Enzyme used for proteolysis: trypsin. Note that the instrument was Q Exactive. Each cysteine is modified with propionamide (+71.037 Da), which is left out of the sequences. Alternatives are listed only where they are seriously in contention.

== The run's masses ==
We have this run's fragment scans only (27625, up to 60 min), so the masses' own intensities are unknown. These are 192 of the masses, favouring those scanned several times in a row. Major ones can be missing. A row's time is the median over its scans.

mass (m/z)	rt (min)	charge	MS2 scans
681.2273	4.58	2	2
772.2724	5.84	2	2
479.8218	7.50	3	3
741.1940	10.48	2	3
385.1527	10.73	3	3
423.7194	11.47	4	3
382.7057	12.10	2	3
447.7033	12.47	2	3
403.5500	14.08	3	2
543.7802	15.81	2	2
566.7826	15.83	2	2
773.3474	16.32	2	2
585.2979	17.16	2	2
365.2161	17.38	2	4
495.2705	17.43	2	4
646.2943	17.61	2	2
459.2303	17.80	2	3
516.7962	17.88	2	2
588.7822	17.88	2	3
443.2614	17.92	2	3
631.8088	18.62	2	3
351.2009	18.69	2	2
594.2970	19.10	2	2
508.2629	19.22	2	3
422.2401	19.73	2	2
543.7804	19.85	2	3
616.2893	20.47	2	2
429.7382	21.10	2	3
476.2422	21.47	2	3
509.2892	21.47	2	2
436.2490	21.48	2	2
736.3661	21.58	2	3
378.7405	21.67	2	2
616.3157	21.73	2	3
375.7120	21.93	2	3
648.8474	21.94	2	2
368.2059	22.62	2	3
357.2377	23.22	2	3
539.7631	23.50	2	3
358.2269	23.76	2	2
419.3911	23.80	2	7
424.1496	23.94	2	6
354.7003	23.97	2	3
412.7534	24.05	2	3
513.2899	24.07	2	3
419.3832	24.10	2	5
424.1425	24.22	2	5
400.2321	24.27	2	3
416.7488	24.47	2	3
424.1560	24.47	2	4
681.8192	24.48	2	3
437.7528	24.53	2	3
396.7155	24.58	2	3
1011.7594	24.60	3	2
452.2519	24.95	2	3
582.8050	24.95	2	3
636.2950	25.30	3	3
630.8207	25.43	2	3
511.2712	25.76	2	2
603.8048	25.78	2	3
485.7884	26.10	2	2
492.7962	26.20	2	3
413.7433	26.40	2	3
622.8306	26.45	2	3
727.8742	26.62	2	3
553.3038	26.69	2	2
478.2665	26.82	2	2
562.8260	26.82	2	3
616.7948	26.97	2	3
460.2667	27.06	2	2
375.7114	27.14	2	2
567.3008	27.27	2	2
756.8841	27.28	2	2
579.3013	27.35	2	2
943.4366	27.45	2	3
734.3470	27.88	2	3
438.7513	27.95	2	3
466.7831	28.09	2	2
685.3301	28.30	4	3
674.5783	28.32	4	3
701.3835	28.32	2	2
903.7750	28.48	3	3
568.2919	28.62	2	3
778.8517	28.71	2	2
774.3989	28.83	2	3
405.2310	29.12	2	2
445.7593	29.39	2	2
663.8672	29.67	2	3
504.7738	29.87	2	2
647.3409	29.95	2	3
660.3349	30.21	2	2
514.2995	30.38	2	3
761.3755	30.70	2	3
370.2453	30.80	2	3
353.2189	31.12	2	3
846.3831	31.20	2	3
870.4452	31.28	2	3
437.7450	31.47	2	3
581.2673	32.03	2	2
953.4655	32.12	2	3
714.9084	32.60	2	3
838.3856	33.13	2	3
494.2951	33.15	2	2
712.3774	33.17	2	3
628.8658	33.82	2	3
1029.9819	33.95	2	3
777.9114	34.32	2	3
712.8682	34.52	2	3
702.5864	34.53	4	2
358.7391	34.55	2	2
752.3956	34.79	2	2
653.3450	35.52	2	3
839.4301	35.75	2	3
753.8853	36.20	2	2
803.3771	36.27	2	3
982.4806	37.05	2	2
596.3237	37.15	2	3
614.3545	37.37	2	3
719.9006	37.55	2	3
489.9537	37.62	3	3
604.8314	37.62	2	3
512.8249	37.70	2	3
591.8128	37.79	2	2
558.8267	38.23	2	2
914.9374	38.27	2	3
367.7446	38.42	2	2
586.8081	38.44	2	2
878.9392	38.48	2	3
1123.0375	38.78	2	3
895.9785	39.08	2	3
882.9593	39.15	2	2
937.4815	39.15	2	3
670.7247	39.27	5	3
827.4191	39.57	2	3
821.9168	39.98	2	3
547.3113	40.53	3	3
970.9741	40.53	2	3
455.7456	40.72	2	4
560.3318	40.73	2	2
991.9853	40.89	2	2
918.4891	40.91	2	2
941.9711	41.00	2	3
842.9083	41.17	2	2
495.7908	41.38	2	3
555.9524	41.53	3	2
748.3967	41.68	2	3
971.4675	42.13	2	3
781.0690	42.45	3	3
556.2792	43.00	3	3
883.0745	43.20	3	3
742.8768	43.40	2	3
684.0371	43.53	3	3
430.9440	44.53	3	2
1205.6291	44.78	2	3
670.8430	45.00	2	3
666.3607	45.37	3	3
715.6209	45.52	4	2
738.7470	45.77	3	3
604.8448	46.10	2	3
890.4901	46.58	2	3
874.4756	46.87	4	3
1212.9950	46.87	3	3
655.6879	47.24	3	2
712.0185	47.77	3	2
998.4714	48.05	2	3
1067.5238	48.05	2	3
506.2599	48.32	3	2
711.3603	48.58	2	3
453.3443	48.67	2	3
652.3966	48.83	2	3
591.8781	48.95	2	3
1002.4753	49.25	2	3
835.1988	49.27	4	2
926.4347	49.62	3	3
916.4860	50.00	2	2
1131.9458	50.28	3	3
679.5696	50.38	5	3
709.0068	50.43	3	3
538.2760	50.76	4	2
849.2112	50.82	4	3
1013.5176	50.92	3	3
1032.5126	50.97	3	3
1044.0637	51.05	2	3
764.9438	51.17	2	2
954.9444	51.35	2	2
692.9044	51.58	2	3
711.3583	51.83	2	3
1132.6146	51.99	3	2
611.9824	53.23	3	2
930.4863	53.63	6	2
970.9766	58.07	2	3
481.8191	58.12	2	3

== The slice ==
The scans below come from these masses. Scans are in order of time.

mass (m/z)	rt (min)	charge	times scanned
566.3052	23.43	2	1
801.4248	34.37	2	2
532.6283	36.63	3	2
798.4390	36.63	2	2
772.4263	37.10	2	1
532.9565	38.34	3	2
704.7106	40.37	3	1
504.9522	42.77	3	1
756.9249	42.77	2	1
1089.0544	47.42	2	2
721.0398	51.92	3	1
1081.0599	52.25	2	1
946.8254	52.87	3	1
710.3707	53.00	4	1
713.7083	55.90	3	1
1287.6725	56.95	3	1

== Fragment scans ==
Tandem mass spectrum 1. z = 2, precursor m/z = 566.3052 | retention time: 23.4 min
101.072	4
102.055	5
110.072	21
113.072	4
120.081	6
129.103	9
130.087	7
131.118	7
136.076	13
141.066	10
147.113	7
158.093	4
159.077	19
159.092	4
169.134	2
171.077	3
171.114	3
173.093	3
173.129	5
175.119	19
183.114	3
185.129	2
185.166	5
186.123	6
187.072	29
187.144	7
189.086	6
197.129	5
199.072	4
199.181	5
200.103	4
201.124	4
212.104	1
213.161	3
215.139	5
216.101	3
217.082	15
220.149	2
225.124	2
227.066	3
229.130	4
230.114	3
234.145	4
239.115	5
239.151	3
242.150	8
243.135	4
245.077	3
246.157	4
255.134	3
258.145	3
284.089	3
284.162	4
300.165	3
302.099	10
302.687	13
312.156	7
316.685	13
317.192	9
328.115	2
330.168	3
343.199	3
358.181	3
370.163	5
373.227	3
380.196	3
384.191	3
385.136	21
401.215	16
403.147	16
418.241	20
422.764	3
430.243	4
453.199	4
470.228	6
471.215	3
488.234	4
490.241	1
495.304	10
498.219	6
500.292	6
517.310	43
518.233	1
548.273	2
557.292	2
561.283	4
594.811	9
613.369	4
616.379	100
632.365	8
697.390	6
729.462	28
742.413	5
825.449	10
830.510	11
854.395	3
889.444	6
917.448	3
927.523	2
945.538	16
What each peak is: 175.119 y1, 246.157 y2, 317.192 y3, 418.241 y4, 517.310 y5, 616.379 y6, 729.462 y7, 830.510 y8, 945.538 y9, 187.072 b2, 302.099 b3, 403.147 b4, 158.093 y1-NH3, 229.130 y2-NH3, 300.165 y3-NH3, 401.215 y4-NH3, 927.523 y9-H2O, 284.089 b3-H2O, 385.136 b4-H2O, 498.219 b5-H2O, 159.077 a2, 173.093 internal TA, 173.129 internal VT-CO, 183.114 internal VT-H2O, 185.166 internal IV-CO, 187.144 internal TI-CO, 189.086 internal DT-CO, 197.129 internal TI-H2O, 199.072 internal DT-H2O, 201.124 internal VT, 213.161 internal IV, 215.139 internal TI, 217.082 internal DT, 227.066 internal ED-H2O, 245.077 internal ED, 312.156 internal DTI-H2O, 330.168 internal DTI, 343.199 internal VTAA, 102.055 imm E
Sequence: GEDTIVVTAAR
Match probability: 99%

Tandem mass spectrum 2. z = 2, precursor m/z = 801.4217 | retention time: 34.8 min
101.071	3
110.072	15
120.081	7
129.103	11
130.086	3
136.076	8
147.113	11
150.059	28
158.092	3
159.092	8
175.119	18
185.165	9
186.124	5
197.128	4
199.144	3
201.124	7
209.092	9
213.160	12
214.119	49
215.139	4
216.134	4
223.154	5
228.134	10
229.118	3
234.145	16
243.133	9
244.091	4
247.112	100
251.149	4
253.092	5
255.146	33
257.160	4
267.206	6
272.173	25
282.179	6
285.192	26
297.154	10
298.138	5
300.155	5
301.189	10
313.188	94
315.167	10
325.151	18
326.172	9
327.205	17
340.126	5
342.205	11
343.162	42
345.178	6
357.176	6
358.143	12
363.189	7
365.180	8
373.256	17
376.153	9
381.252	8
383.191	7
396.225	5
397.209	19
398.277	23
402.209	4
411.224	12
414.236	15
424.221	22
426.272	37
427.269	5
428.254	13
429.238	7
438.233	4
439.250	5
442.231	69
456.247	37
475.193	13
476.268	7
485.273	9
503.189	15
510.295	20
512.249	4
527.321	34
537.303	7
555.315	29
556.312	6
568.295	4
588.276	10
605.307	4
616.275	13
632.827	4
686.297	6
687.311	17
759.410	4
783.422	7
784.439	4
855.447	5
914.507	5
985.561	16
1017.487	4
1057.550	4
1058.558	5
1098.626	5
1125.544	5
What each peak is: 147.113 y1, 234.145 y2, 363.189 y3, 476.268 y4, 605.307 y5, 914.507 y8, 985.561 y9, 1098.626 y10, 503.189 b4, 616.275 b5, 687.311 b6, 1125.544 b10, 129.103 y1-H2O, 130.086 y1-NH3, 216.134 y2-H2O, 345.178 y3-H2O, 588.276 y5-NH3, 783.422 y7-H2O, 475.193 a4, 110.072 imm H, 136.076 imm Y
Sequence: YSDHIALPVEIESK with an M+1 precursor
Match probability: 90%

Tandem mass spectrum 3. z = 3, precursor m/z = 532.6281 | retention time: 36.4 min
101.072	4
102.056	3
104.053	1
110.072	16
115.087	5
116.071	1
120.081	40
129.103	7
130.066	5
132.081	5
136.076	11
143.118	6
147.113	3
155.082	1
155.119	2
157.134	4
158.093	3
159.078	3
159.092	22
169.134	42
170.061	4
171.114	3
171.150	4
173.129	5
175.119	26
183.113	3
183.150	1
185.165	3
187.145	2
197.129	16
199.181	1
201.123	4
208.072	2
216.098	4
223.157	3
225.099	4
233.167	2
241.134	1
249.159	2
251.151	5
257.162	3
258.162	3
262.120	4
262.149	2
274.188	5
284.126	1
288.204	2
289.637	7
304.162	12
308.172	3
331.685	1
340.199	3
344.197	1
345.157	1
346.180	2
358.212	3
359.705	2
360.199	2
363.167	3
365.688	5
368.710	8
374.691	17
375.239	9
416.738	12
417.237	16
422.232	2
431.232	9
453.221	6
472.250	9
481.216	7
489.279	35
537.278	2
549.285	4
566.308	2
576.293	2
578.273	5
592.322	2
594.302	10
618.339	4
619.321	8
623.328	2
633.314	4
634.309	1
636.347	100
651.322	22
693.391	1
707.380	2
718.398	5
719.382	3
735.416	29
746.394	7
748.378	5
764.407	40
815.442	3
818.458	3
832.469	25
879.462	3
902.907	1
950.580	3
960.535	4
What each peak is: 175.119 y1, 274.188 y2, 375.239 y3, 489.279 y4, 636.347 y5, 735.416 y6, 832.469 y7, 416.738 y7 2+, 216.098 b3, 481.216 b5, 594.302 b6, 651.322 b7, 764.407 b8, 431.232 b9 2+, 960.535 b10, 158.093 y1-NH3, 257.162 y2-NH3, 358.212 y3-NH3, 472.250 y4-NH3, 618.339 y5-H2O, 619.321 y5-NH3, 815.442 y7-NH3, 576.293 b6-H2O, 633.314 b7-H2O, 746.394 b8-H2O, 422.232 b9-H2O 2+, 453.221 a5, 566.308 a6, 623.328 a7, 143.118 internal LG-CO, 159.078 internal GT, 169.134 internal PV-CO, 171.114 internal LG, 173.129 internal TV-CO, 183.113 internal TV-H2O, 197.129 internal PV, 201.123 internal TV, 223.157 internal HL-CO, 251.151 internal HL, 262.120 internal FN, 308.172 internal HLG, 344.197 internal PVF, 345.157 internal FNT-H2O, 363.167 internal FNT, 101.072 imm Q, 110.072 imm H, 120.081 imm F
Sequence: GGTQHLGLPVFNTVR
Match probability: 99%

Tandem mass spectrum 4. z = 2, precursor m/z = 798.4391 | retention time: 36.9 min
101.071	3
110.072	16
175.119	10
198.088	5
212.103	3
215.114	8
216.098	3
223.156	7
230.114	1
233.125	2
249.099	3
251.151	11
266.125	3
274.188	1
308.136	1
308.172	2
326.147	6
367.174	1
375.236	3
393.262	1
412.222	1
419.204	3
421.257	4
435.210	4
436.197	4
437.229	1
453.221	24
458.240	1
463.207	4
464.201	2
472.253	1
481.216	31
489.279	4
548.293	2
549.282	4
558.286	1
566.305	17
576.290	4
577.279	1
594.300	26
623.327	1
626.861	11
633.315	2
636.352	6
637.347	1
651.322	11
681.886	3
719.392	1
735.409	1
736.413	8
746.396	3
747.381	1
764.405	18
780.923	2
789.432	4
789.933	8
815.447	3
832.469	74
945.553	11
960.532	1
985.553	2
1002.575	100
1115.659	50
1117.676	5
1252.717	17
Same neutral mass as scan 3, in a different charge state. Shared peaks include scan 3's b10, y1, y2, y3, y4, y5, y6 and y7.
What each peak is: 175.119 y1, 274.188 y2, 375.236 y3, 489.279 y4, 636.352 y5, 735.409 y6, 832.469 y7, 945.553 y8, 1002.575 y9, 1115.659 y10, 1252.717 y11, 626.861 y11 2+, 216.098 b3, 481.216 b5, 594.300 b6, 651.322 b7, 764.405 b8, 960.532 b10, 472.253 y4-NH3, 815.447 y7-NH3, 985.553 y9-NH3, 681.886 y12-H2O 2+, 198.088 b3-H2O, 326.147 b4-H2O, 463.207 b5-H2O, 576.290 b6-H2O, 577.279 b6-NH3, 633.315 b7-H2O, 746.396 b8-H2O, 747.381 b8-NH3, 453.221 a5, 566.305 a6, 623.327 a7, 736.413 a8, 789.432 parent-H2O 2+, 212.103 internal TQ-H2O, 223.156 internal HL-CO, 230.114 internal TQ, 251.151 internal HL, 266.125 internal QH, 308.172 internal HLG, 367.174 internal TQH, 421.257 internal HLGL, 458.240 internal PVFN, 101.071 imm Q, 110.072 imm H, 789.933 parent-H2O 2+ isotope
Sequence: GGTQHLGLPVFNTVR
Match probability: 99%

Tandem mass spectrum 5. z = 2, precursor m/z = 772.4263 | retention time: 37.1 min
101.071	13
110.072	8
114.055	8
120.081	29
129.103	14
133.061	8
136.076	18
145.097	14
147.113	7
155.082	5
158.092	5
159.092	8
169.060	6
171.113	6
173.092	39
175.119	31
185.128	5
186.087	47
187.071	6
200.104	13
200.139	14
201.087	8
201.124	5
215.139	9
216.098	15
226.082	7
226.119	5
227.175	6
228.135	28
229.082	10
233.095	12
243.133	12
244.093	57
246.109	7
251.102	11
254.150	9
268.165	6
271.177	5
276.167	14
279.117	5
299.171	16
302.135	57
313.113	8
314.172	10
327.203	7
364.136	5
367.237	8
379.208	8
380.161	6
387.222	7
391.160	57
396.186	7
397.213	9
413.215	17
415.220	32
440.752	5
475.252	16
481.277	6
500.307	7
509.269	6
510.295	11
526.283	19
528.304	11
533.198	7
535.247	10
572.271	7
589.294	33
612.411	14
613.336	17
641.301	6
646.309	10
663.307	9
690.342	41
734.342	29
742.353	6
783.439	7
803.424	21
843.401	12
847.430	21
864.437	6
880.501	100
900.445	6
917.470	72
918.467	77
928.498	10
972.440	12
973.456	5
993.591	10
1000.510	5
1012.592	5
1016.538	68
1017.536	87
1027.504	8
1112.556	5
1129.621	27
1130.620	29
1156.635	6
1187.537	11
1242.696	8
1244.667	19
What each peak is: 175.119 y1, 276.167 y2, 589.294 y5, 690.342 y6, 803.424 y7, 917.470 y8, 1016.538 y9, 1129.621 y10, 1242.696 y11, 173.092 b2, 302.135 b3, 415.220 b4, 528.304 b5, 158.092 y1-NH3, 572.271 y5-NH3, 900.445 y8-NH3, 155.082 b2-H2O, 397.213 b4-H2O, 510.295 b5-H2O, 145.097 a2, 387.222 a4, 500.307 a5, 314.172 internal AEL, 327.203 internal LVN, 918.467 y8 isotope, 1017.536 y9 isotope, 1130.620 y10 isotope
Sequence: TAELLVNITPSETR
Match probability: 90%

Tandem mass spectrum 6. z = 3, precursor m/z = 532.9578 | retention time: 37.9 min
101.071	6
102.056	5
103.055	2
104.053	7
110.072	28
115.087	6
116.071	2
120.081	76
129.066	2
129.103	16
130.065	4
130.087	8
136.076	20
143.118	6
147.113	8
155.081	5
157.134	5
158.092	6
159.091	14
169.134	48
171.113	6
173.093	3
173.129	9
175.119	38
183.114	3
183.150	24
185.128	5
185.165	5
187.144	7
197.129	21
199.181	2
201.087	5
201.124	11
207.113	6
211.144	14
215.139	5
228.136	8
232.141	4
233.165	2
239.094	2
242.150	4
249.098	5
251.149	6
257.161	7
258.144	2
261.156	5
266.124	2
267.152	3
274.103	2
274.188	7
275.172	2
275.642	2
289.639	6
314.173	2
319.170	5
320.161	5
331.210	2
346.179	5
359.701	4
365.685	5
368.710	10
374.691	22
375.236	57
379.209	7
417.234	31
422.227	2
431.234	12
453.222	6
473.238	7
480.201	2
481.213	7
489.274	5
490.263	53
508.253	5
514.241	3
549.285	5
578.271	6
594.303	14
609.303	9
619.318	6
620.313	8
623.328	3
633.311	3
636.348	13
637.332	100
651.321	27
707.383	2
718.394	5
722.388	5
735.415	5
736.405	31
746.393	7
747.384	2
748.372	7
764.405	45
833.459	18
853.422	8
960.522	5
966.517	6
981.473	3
Against scan 4, the neutral mass is about 0.99 Da heavier. Recurring here: that scan's b5, b6, b7, b8, b10, y1, y2 and y3. Moved by the same mass: scan 4's y4 to 490.263, y5 to 637.332, y6 to 736.405, y7 to 833.459.
What each peak is: 175.119 y1, 274.188 y2, 375.236 y3, 490.263 y4, 637.332 y5, 319.170 y5 2+, 736.405 y6, 368.710 y6 2+, 833.459 y7, 417.234 y7 2+, 481.213 b5, 594.303 b6, 651.321 b7, 764.405 b8, 431.234 b9 2+, 960.522 b10, 158.092 y1-NH3, 257.161 y2-NH3, 473.238 y4-NH3, 619.318 y5-H2O, 620.313 y5-NH3, 718.394 y6-H2O, 359.701 y6-H2O 2+, 633.311 b7-H2O, 746.393 b8-H2O, 747.384 b8-NH3, 422.227 b9-H2O 2+, 453.222 a5, 623.328 a7, 143.118 internal LG-CO, 169.134 internal PV-CO, 171.113 internal LG, 173.129 internal TV-CO, 183.114 internal TV-H2O, 183.150 internal LP-CO, 197.129 internal PV, 201.124 internal TV, 211.144 internal LP, 251.149 internal HL, 266.124 internal QH, 379.209 internal QHL, 101.071 imm Q, 110.072 imm H, 120.081 imm F
Sequence: GGTQHLGLPVFN[Deamidated]TVR
Match probability: 99%

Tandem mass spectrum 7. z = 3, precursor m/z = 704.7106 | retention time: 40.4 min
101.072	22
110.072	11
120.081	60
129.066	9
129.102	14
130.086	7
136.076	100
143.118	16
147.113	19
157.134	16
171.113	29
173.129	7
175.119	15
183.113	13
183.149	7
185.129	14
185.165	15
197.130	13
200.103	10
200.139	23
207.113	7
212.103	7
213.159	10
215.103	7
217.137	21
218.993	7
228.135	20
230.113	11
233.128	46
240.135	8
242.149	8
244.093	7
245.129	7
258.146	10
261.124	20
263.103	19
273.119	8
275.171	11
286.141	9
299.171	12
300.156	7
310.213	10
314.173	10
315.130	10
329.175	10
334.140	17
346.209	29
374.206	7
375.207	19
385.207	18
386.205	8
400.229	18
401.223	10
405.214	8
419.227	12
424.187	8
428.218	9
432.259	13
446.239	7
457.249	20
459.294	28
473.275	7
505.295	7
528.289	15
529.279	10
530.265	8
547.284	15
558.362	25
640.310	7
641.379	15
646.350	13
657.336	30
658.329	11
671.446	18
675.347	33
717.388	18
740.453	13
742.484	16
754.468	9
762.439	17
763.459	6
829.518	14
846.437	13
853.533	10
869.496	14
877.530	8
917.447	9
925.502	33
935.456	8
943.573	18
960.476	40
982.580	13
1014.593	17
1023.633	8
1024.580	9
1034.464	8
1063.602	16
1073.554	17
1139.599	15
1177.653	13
What each peak is: 147.113 y1, 275.171 y2, 346.209 y3, 459.294 y4, 558.362 y5, 671.446 y6, 742.484 y7, 829.518 y8, 1014.593 y10, 1177.653 y11, 228.135 b2, 299.171 b3, 446.239 b4, 547.284 b5, 675.347 b6, 935.456 b8, 129.102 y1-H2O, 130.086 y1-NH3, 258.146 y2-NH3, 529.279 b5-H2O, 530.265 b5-NH3, 657.336 b6-H2O, 658.329 b6-NH3, 917.447 b8-H2O, 101.072 a1, 200.139 a2, 273.119 internal ANS, 386.205 internal NSAI, 419.227 internal VAFT, 424.187 internal PYY, 120.081 imm F, 136.076 imm Y
Sequence: QVAFTQPYYANSAIVIAQK
Match probability: 99%
Apparently also in the isolation window: FNAINEAVDAVSR/2 at m/z 703.36, with 175.119 y1, 432.259 y4, 646.350 y6, 717.388 y7, 846.437 y8, 960.476 y9, 1073.554 y10

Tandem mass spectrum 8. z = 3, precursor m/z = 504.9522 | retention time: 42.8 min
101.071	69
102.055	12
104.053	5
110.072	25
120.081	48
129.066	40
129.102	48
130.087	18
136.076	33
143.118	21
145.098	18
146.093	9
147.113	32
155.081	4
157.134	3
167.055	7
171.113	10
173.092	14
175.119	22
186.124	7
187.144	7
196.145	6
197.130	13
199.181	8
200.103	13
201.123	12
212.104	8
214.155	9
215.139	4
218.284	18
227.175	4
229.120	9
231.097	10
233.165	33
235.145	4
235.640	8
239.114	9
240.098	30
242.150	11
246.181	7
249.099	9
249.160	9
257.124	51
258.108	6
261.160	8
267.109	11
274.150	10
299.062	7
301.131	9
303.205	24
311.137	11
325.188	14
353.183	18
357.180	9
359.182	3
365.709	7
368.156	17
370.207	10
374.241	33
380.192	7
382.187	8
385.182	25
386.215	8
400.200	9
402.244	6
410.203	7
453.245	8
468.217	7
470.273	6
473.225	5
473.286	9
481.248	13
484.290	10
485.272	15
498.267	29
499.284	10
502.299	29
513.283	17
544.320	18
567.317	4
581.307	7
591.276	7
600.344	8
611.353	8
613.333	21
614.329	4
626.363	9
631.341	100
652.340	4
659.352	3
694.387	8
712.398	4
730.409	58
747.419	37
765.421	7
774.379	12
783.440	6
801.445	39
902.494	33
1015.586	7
What each peak is: 147.113 y1, 246.181 y2, 303.205 y3, 374.241 y4, 502.299 y5, 631.341 y6, 730.409 y7, 365.709 y7 2+, 801.445 y8, 902.494 y9, 1015.586 y10, 129.066 b2, 257.124 b3, 385.182 b4, 498.267 b5, 611.353 b6, 712.398 b7, 783.440 b8, 129.102 y1-H2O, 130.087 y1-NH3, 485.272 y5-NH3, 613.333 y6-H2O, 239.114 b3-H2O, 240.098 b3-NH3, 368.156 b4-NH3, 694.387 b7-H2O, 765.421 b8-H2O, 101.071 a2, 470.273 a5, 143.118 internal AV-CO, 145.098 internal TA-CO, 155.081 internal TA-H2O, 171.113 internal AV, 173.092 internal TA, 187.144 internal LT-CO, 197.130 internal LT-H2O, 199.181 internal IL-CO, 200.103 internal AQ, 201.123 internal VE-CO, 214.155 internal QI-CO, 215.139 internal LT, 227.175 internal IL, 229.120 internal VE, 242.150 internal QI, 258.108 internal EQ, 357.180 internal VEQ, 370.207 internal QQI, 102.055 imm E
Sequence: GAQQILTAVEQAGVK
Match probability: 99%

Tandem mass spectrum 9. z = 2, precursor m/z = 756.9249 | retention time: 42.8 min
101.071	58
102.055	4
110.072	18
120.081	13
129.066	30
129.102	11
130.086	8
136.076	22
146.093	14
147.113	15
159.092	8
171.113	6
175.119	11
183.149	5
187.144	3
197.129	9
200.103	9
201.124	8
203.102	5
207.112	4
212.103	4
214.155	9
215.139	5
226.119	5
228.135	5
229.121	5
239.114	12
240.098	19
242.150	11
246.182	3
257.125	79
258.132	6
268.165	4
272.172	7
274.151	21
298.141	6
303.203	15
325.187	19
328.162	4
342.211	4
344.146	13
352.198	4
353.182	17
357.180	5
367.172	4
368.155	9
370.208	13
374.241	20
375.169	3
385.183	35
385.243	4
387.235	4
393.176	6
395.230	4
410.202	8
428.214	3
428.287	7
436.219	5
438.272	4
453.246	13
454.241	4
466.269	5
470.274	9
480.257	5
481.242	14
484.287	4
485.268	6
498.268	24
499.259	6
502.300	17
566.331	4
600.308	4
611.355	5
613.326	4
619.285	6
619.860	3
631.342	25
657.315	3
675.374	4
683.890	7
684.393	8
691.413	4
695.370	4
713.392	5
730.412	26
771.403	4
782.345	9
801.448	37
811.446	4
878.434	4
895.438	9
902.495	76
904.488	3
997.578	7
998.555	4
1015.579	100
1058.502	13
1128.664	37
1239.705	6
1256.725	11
Same neutral mass as scan 8, in a different charge state and at about the same time. Recurring here: scan 8's y3, y4, y5, y6, y7, y8, y9 and y10.
What each peak is: 147.113 y1, 246.182 y2, 303.203 y3, 374.241 y4, 502.300 y5, 631.342 y6, 730.412 y7, 801.448 y8, 902.495 y9, 1015.579 y10, 1128.664 y11, 1256.725 y12, 129.066 b2, 257.125 b3, 385.183 b4, 498.268 b5, 611.355 b6, 129.102 y1-H2O, 130.086 y1-NH3, 485.268 y5-NH3, 613.326 y6-H2O, 997.578 y10-H2O, 998.555 y10-NH3, 1239.705 y12-NH3, 619.860 y12-H2O 2+, 683.890 y13-H2O 2+, 239.114 b3-H2O, 240.098 b3-NH3, 367.172 b4-H2O, 368.155 b4-NH3, 480.257 b5-H2O, 481.242 b5-NH3, 695.370 b7-NH3, 101.071 a2, 470.274 a5, 171.113 internal AV, 187.144 internal LT-CO, 197.129 internal LT-H2O, 200.103 internal AQ, 201.124 internal VE-CO, 214.155 internal QI-CO, 215.139 internal LT, 228.135 internal AGV, 229.121 internal VE, 242.150 internal QI, 328.162 internal AQQ, 357.180 internal VEQ, 370.208 internal QQI, 385.243 internal LTAV, 428.214 internal AVEQ, 102.055 imm E, 684.393 y13-H2O 2+ isotope
Sequence: GAQQILTAVEQAGVK
Match probability: 99%

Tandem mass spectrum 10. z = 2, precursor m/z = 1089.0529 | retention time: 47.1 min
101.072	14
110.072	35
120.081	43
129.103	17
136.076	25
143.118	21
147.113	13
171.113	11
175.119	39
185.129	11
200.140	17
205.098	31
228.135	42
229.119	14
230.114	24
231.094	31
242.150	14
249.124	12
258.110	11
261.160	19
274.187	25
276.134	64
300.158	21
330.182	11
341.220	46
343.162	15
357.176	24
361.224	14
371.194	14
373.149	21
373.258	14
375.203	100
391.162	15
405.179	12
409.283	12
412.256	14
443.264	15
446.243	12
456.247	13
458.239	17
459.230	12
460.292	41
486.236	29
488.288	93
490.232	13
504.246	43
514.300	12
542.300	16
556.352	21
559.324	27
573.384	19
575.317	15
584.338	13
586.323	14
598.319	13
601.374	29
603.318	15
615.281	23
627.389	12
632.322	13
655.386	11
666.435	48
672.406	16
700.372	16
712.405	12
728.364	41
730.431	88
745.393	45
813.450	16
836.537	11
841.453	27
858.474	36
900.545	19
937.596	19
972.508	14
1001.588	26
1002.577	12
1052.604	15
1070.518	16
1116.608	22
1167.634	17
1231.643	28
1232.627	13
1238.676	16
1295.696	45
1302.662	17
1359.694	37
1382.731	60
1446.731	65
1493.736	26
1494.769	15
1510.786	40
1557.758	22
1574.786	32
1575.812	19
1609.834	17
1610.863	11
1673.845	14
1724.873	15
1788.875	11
What each peak is: 175.119 y1, 274.187 y2, 373.258 y3, 730.431 y6, 900.545 y8, 1001.588 y9, 1116.608 y10, 1231.643 y11, 1302.662 y12, 1359.694 y13, 1446.731 y14, 1574.786 y15, 1673.845 y16, 1788.875 y17, 205.098 b2, 276.134 b3, 504.246 b5, 603.318 b6, 666.435 y6-CH4SO, 836.537 y8-CH4SO, 1167.634 y11-CH4SO, 1238.676 y12-CH4SO, 1295.696 y13-CH4SO, 1382.731 y14-CH4SO, 1510.786 y15-CH4SO, 1557.758 y15-NH3, 486.236 b5-H2O, 575.317 a6, 242.150 internal GAL, 300.158 internal ALD, 343.162 internal DVQ, 357.176 internal GALD, 456.247 internal LDVQ, 101.072 imm Q, 120.081 imm F
Sequence: FGALDVQSGADDTGLPM[Oxidation]LVVR
Match probability: 99%

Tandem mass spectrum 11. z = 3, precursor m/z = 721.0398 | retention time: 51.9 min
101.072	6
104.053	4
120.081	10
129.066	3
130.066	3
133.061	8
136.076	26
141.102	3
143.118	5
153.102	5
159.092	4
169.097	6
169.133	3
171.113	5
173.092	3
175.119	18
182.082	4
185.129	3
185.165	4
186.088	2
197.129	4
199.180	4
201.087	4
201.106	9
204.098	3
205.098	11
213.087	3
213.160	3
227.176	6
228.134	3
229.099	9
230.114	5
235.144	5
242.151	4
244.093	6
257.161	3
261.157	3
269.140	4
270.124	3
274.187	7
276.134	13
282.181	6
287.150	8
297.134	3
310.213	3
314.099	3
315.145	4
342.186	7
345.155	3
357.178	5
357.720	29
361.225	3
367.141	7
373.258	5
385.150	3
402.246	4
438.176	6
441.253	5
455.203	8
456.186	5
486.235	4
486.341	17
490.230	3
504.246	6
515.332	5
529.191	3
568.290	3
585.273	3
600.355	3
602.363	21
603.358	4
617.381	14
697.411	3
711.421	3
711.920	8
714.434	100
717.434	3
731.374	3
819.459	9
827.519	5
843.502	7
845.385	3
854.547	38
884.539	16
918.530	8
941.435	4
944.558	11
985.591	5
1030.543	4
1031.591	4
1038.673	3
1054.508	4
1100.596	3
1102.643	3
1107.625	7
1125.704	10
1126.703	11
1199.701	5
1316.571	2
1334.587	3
Relative to scan 10, this peptide measures about 15.99 Da lighter. Shared peaks include scan 10's b2, b3, b5, y1, y2 and y3. Shifted by that mass: that scan's y6 to 714.434, y8 to 884.539, y9 to 985.591.
What each peak is: 175.119 y1, 274.187 y2, 373.258 y3, 486.341 y4, 617.381 y5, 714.434 y6, 357.720 y6 2+, 827.519 y7, 884.539 y8, 985.591 y9, 205.098 b2, 276.134 b3, 504.246 b5, 731.374 b7, 1334.587 b14, 257.161 y2-NH3, 600.355 y5-NH3, 697.411 y6-NH3, 486.235 b5-H2O, 1316.571 b14-H2O, 242.151 internal GAL, 244.093 internal GAD, 342.186 internal LPM, 357.178 internal GALD, 441.253 internal PMLV, 101.072 imm Q, 104.053 imm M, 120.081 imm F
Sequence: FGALDVQSGADDTGLPMLVVR
Match probability: 99%

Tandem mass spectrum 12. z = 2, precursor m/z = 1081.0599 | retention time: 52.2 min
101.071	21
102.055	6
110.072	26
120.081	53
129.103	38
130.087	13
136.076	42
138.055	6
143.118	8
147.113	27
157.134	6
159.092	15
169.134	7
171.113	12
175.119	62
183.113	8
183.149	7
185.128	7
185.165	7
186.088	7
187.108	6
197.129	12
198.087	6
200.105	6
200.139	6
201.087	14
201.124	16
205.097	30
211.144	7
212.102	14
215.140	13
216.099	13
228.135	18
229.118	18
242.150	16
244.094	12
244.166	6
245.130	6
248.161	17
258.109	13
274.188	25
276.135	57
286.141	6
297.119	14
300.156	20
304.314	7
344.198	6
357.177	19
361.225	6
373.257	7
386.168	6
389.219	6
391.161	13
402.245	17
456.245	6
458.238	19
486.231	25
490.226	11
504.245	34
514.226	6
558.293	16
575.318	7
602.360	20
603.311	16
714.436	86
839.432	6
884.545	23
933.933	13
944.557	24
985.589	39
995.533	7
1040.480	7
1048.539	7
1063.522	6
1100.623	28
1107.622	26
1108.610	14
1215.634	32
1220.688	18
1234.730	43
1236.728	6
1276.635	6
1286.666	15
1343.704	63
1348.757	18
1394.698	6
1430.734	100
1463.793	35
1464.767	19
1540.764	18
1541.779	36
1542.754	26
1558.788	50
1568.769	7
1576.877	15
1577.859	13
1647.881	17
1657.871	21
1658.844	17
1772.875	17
The same neutral mass as scan 11, in a different charge state and at about the same time. Recurring here: scan 11's b3, b5, y1, y2, y3, y6, y8 and y9.
What each peak is: 175.119 y1, 274.188 y2, 373.257 y3, 714.436 y6, 884.545 y8, 985.589 y9, 1100.623 y10, 1215.634 y11, 1286.666 y12, 1343.704 y13, 1430.734 y14, 1558.788 y15, 1657.871 y16, 1772.875 y17, 205.097 b2, 276.135 b3, 389.219 b4, 504.245 b5, 603.311 b6, 1540.764 y15-H2O, 1541.779 y15-NH3, 486.231 b5-H2O, 361.225 a4, 575.318 a6, 143.118 internal GL-CO, 157.134 internal AL-CO, 171.113 internal GL, 183.149 internal LP-CO, 185.128 internal AL, 198.087 internal QS-H2O, 200.139 internal VQ-CO, 201.124 internal LD-CO, 211.144 internal LP, 216.099 internal QS, 228.135 internal VQ, 229.118 internal LD, 242.150 internal GAL, 244.094 internal GAD, 245.130 internal ML, 300.156 internal ALD, 344.198 internal MLV, 357.177 internal GALD, 456.245 internal LDVQ, 101.071 imm Q, 120.081 imm F
Sequence: FGALDVQSGADDTGLPMLVVR
Match probability: 90%

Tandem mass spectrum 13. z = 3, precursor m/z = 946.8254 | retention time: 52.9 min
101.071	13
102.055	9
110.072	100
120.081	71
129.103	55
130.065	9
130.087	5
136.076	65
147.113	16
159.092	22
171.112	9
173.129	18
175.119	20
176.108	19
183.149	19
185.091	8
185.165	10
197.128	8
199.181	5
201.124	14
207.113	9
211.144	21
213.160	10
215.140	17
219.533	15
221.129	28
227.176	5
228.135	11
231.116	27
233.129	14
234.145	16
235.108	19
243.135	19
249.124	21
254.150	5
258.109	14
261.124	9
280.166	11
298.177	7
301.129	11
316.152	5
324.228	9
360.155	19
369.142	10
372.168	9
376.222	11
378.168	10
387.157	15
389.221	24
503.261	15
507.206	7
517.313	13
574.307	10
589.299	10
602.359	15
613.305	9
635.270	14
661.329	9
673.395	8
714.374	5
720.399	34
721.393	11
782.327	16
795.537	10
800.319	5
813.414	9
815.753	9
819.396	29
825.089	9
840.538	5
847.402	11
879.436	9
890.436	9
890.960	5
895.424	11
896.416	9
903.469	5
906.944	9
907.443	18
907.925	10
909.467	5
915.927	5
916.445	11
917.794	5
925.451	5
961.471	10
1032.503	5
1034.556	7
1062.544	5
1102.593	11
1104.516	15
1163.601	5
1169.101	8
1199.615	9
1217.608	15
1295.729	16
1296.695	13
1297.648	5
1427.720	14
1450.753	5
What each peak is: 503.261 y4, 574.307 y5, 661.329 y6, 847.402 y7, 1104.516 y9, 1217.608 y10, 1427.720 y12, 714.374 y12 2+, 1102.593 y18 2+, 249.124 b2, 378.168 b3, 507.206 b4, 635.270 b5, 782.327 b6, 895.424 b7, 231.116 b2-H2O, 360.155 b3-H2O, 221.129 a2, 324.228 internal PIL, 372.168 internal AHY, 389.221 internal QFI, 517.313 internal QFIK, 101.071 imm Q, 102.055 imm E, 110.072 imm H, 120.081 imm F, 136.076 imm Y, 159.092 imm W
Sequence: FTEEQFIKPYKPILEQWSAHYAL
Match probability: 50%
Next best: FTEEQFIKPYKPLLEQWSAHYAL - 50%
I/L variants: identical fragment masses.

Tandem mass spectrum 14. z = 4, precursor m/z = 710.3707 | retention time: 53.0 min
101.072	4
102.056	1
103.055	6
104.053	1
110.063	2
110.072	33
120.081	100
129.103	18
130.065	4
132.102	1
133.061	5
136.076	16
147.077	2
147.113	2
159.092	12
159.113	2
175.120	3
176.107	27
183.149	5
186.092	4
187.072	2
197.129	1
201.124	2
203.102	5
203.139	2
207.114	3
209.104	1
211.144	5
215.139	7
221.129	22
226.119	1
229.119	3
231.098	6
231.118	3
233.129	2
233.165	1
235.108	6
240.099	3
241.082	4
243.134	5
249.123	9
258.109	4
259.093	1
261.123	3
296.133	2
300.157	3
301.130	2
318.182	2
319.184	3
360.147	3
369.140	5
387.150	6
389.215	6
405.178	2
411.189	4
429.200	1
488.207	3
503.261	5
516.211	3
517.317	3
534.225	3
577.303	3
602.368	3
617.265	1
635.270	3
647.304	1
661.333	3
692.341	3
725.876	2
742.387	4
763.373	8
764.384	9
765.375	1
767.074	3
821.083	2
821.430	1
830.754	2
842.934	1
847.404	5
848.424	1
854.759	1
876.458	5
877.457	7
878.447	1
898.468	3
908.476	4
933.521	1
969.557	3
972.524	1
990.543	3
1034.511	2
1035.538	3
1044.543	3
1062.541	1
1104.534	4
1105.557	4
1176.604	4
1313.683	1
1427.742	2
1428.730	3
What each peak is: 132.102 y1, 203.139 y2, 503.261 y4, 661.333 y6, 847.404 y7, 1427.742 y12, 908.476 y15 2+, 972.524 y16 2+, 249.123 b2, 635.270 b5, 617.265 b5-H2O, 221.129 a2, 183.149 internal PI-CO, 203.102 internal TE-CO, 207.114 internal YA-CO, 209.104 internal AH, 211.144 internal PI, 215.139 internal LE-CO, 231.098 internal TE, 233.129 internal PY-CO, 235.108 internal YA, 240.099 internal EQ-H2O, 241.082 internal EE-H2O, 243.134 internal LE, 258.109 internal EQ, 259.093 internal EE, 261.123 internal PY, 301.130 internal HY, 369.140 internal EEQ-H2O, 387.150 internal EEQ, 405.178 internal EQF, 517.317 internal QFIK, 101.072 imm Q, 102.056 imm E, 110.072 imm H, 120.081 imm F, 136.076 imm Y, 159.092 imm W
Sequence: FTEEQFIKPYKPILEQWSAHYAL
Match probability: 45%
Next best: FTEEQFIKPYKPLLEQWSAHYAL - 45%
I/L variants: identical fragment masses.

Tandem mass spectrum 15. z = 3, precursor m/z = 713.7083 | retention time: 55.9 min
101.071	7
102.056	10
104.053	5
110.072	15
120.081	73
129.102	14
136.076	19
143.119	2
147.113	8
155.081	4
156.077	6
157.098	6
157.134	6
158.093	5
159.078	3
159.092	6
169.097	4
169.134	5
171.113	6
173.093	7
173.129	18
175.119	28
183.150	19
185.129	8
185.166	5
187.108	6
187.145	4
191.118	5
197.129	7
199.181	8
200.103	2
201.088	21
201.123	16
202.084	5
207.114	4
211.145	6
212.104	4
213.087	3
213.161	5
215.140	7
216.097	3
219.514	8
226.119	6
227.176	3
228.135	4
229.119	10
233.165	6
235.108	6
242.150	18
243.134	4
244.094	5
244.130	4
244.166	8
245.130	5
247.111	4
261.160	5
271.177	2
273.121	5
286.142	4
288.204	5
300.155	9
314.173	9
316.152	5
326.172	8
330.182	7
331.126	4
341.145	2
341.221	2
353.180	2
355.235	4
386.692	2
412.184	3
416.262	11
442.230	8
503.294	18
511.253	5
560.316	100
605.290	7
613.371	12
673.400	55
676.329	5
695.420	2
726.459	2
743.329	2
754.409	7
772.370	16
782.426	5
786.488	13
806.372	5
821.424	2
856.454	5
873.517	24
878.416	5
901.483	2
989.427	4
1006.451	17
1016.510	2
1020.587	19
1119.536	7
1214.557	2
What each peak is: 175.119 y1, 288.204 y2, 416.262 y4, 503.294 y5, 560.316 y6, 673.400 y7, 786.488 y8, 873.517 y9, 1020.587 y10, 201.088 b2, 314.173 b3, 442.230 b4, 605.290 b5, 676.329 b6, 1006.451 b9, 1119.536 b10, 158.093 y1-NH3, 271.177 y2-NH3, 989.427 b9-NH3, 173.093 a2, 143.119 internal IG-CO, 157.134 internal AI-CO, 159.078 internal AS, 171.113 internal IG, 173.129 internal SL-CO, 185.129 internal AI, 199.181 internal LI-CO, 201.123 internal SL, 202.084 internal SN, 207.114 internal YA-CO, 215.140 internal EL-CO, 216.097 internal SGA, 227.176 internal LI, 233.165 internal LF-CO, 235.108 internal YA, 242.150 internal LQ, 243.134 internal EL, 244.094 internal NE, 261.160 internal LF, 273.121 internal ASN, 331.126 internal SNE, 101.071 imm Q, 102.056 imm E, 120.081 imm F, 136.076 imm Y
Sequence: AELQYASNELFSLIGSGAIR
Match probability: 99%

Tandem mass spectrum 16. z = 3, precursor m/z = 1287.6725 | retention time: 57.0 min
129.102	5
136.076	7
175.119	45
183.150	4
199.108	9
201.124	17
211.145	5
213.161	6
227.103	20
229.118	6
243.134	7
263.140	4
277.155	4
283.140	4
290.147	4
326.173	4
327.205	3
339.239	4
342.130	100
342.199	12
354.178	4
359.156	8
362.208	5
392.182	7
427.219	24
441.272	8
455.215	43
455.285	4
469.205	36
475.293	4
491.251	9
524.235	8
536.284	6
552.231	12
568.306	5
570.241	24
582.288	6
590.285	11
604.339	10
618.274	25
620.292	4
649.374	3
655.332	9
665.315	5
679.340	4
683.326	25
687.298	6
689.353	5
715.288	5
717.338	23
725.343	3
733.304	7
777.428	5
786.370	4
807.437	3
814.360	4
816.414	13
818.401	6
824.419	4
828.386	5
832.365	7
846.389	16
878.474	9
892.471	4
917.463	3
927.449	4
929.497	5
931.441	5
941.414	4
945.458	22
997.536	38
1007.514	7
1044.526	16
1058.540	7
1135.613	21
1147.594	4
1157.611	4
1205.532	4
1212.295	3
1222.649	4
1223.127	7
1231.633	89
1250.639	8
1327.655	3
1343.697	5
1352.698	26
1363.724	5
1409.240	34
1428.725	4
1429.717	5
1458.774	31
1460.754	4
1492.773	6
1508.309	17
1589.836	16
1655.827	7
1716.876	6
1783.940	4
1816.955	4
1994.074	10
What each peak is: 175.119 y1, 290.147 y2, 536.284 y4, 649.374 y5, 777.428 y7, 878.474 y8, 1007.514 y9, 1135.613 y10, 568.306 y10 2+, 1250.639 y11, 1363.724 y12, 1492.773 y13, 1655.827 y14, 1783.940 y15, 892.471 y15 2+, 1994.074 y17, 997.536 y17 2+, 1147.594 y20 2+, 1231.633 y22 2+, 1352.698 y24 2+, 1409.240 y25 2+, 1458.774 y26 2+, 1508.309 y27 2+, 1589.836 y28 2+, 1816.955 y32 2+, 229.118 b2, 326.173 b3, 455.215 b4, 570.241 b5, 683.326 b6, 846.389 b7, 945.458 b8, 1044.526 b9, 1157.611 b10, 1223.127 y22-NH3 2+, 1343.697 y24-H2O 2+, 552.231 b5-H2O, 665.315 b6-H2O, 828.386 b7-H2O, 927.449 b8-H2O, 201.124 a2, 427.219 a4, 655.332 a6, 917.463 a8, 183.150 internal LP-CO, 199.108 internal PE-CO, 211.145 internal LP, 213.161 internal VI, 227.103 internal PE, 243.134 internal IE, 263.140 internal YV, 277.155 internal IY, 283.140 internal PAN, 339.239 internal PIK, 342.130 internal PED, 354.178 internal PANA, 359.156 internal ETGA, 362.208 internal YVV, 392.182 internal DIY, 441.272 internal VVIE, 455.285 internal VIEI, 469.205 internal PANAD, 475.293 internal IYVV, 491.251 internal DIYV, 618.274 internal PEDIY, 136.076 imm Y
Sequence: DLPEDIYVVIEIPANADPIKYEIDKETGALFVDR
Match probability: 99%

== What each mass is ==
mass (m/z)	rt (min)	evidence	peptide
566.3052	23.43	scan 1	GEDTIVVTAAR
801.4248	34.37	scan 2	YSDHIALPVEIESK with an M+1 precursor
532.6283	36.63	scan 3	GGTQHLGLPVFNTVR
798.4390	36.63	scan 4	GGTQHLGLPVFNTVR
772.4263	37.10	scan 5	TAELLVNITPSETR
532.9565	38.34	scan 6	GGTQHLGLPVFN[Deamidated]TVR
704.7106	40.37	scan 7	QVAFTQPYYANSAIVIAQK
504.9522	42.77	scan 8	GAQQILTAVEQAGVK
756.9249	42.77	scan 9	GAQQILTAVEQAGVK
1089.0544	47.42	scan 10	FGALDVQSGADDTGLPM[Oxidation]LVVR
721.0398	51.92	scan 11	FGALDVQSGADDTGLPMLVVR
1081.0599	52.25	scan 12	FGALDVQSGADDTGLPMLVVR
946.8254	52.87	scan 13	FTEEQFIKPYKPILEQWSAHYAL (I or L uncertain)
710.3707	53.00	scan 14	FTEEQFIKPYKPILEQWSAHYAL (I or L uncertain)
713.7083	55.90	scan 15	AELQYASNELFSLIGSGAIR
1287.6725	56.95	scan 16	DLPEDIYVVIEIPANADPIKYEIDKETGALFVDR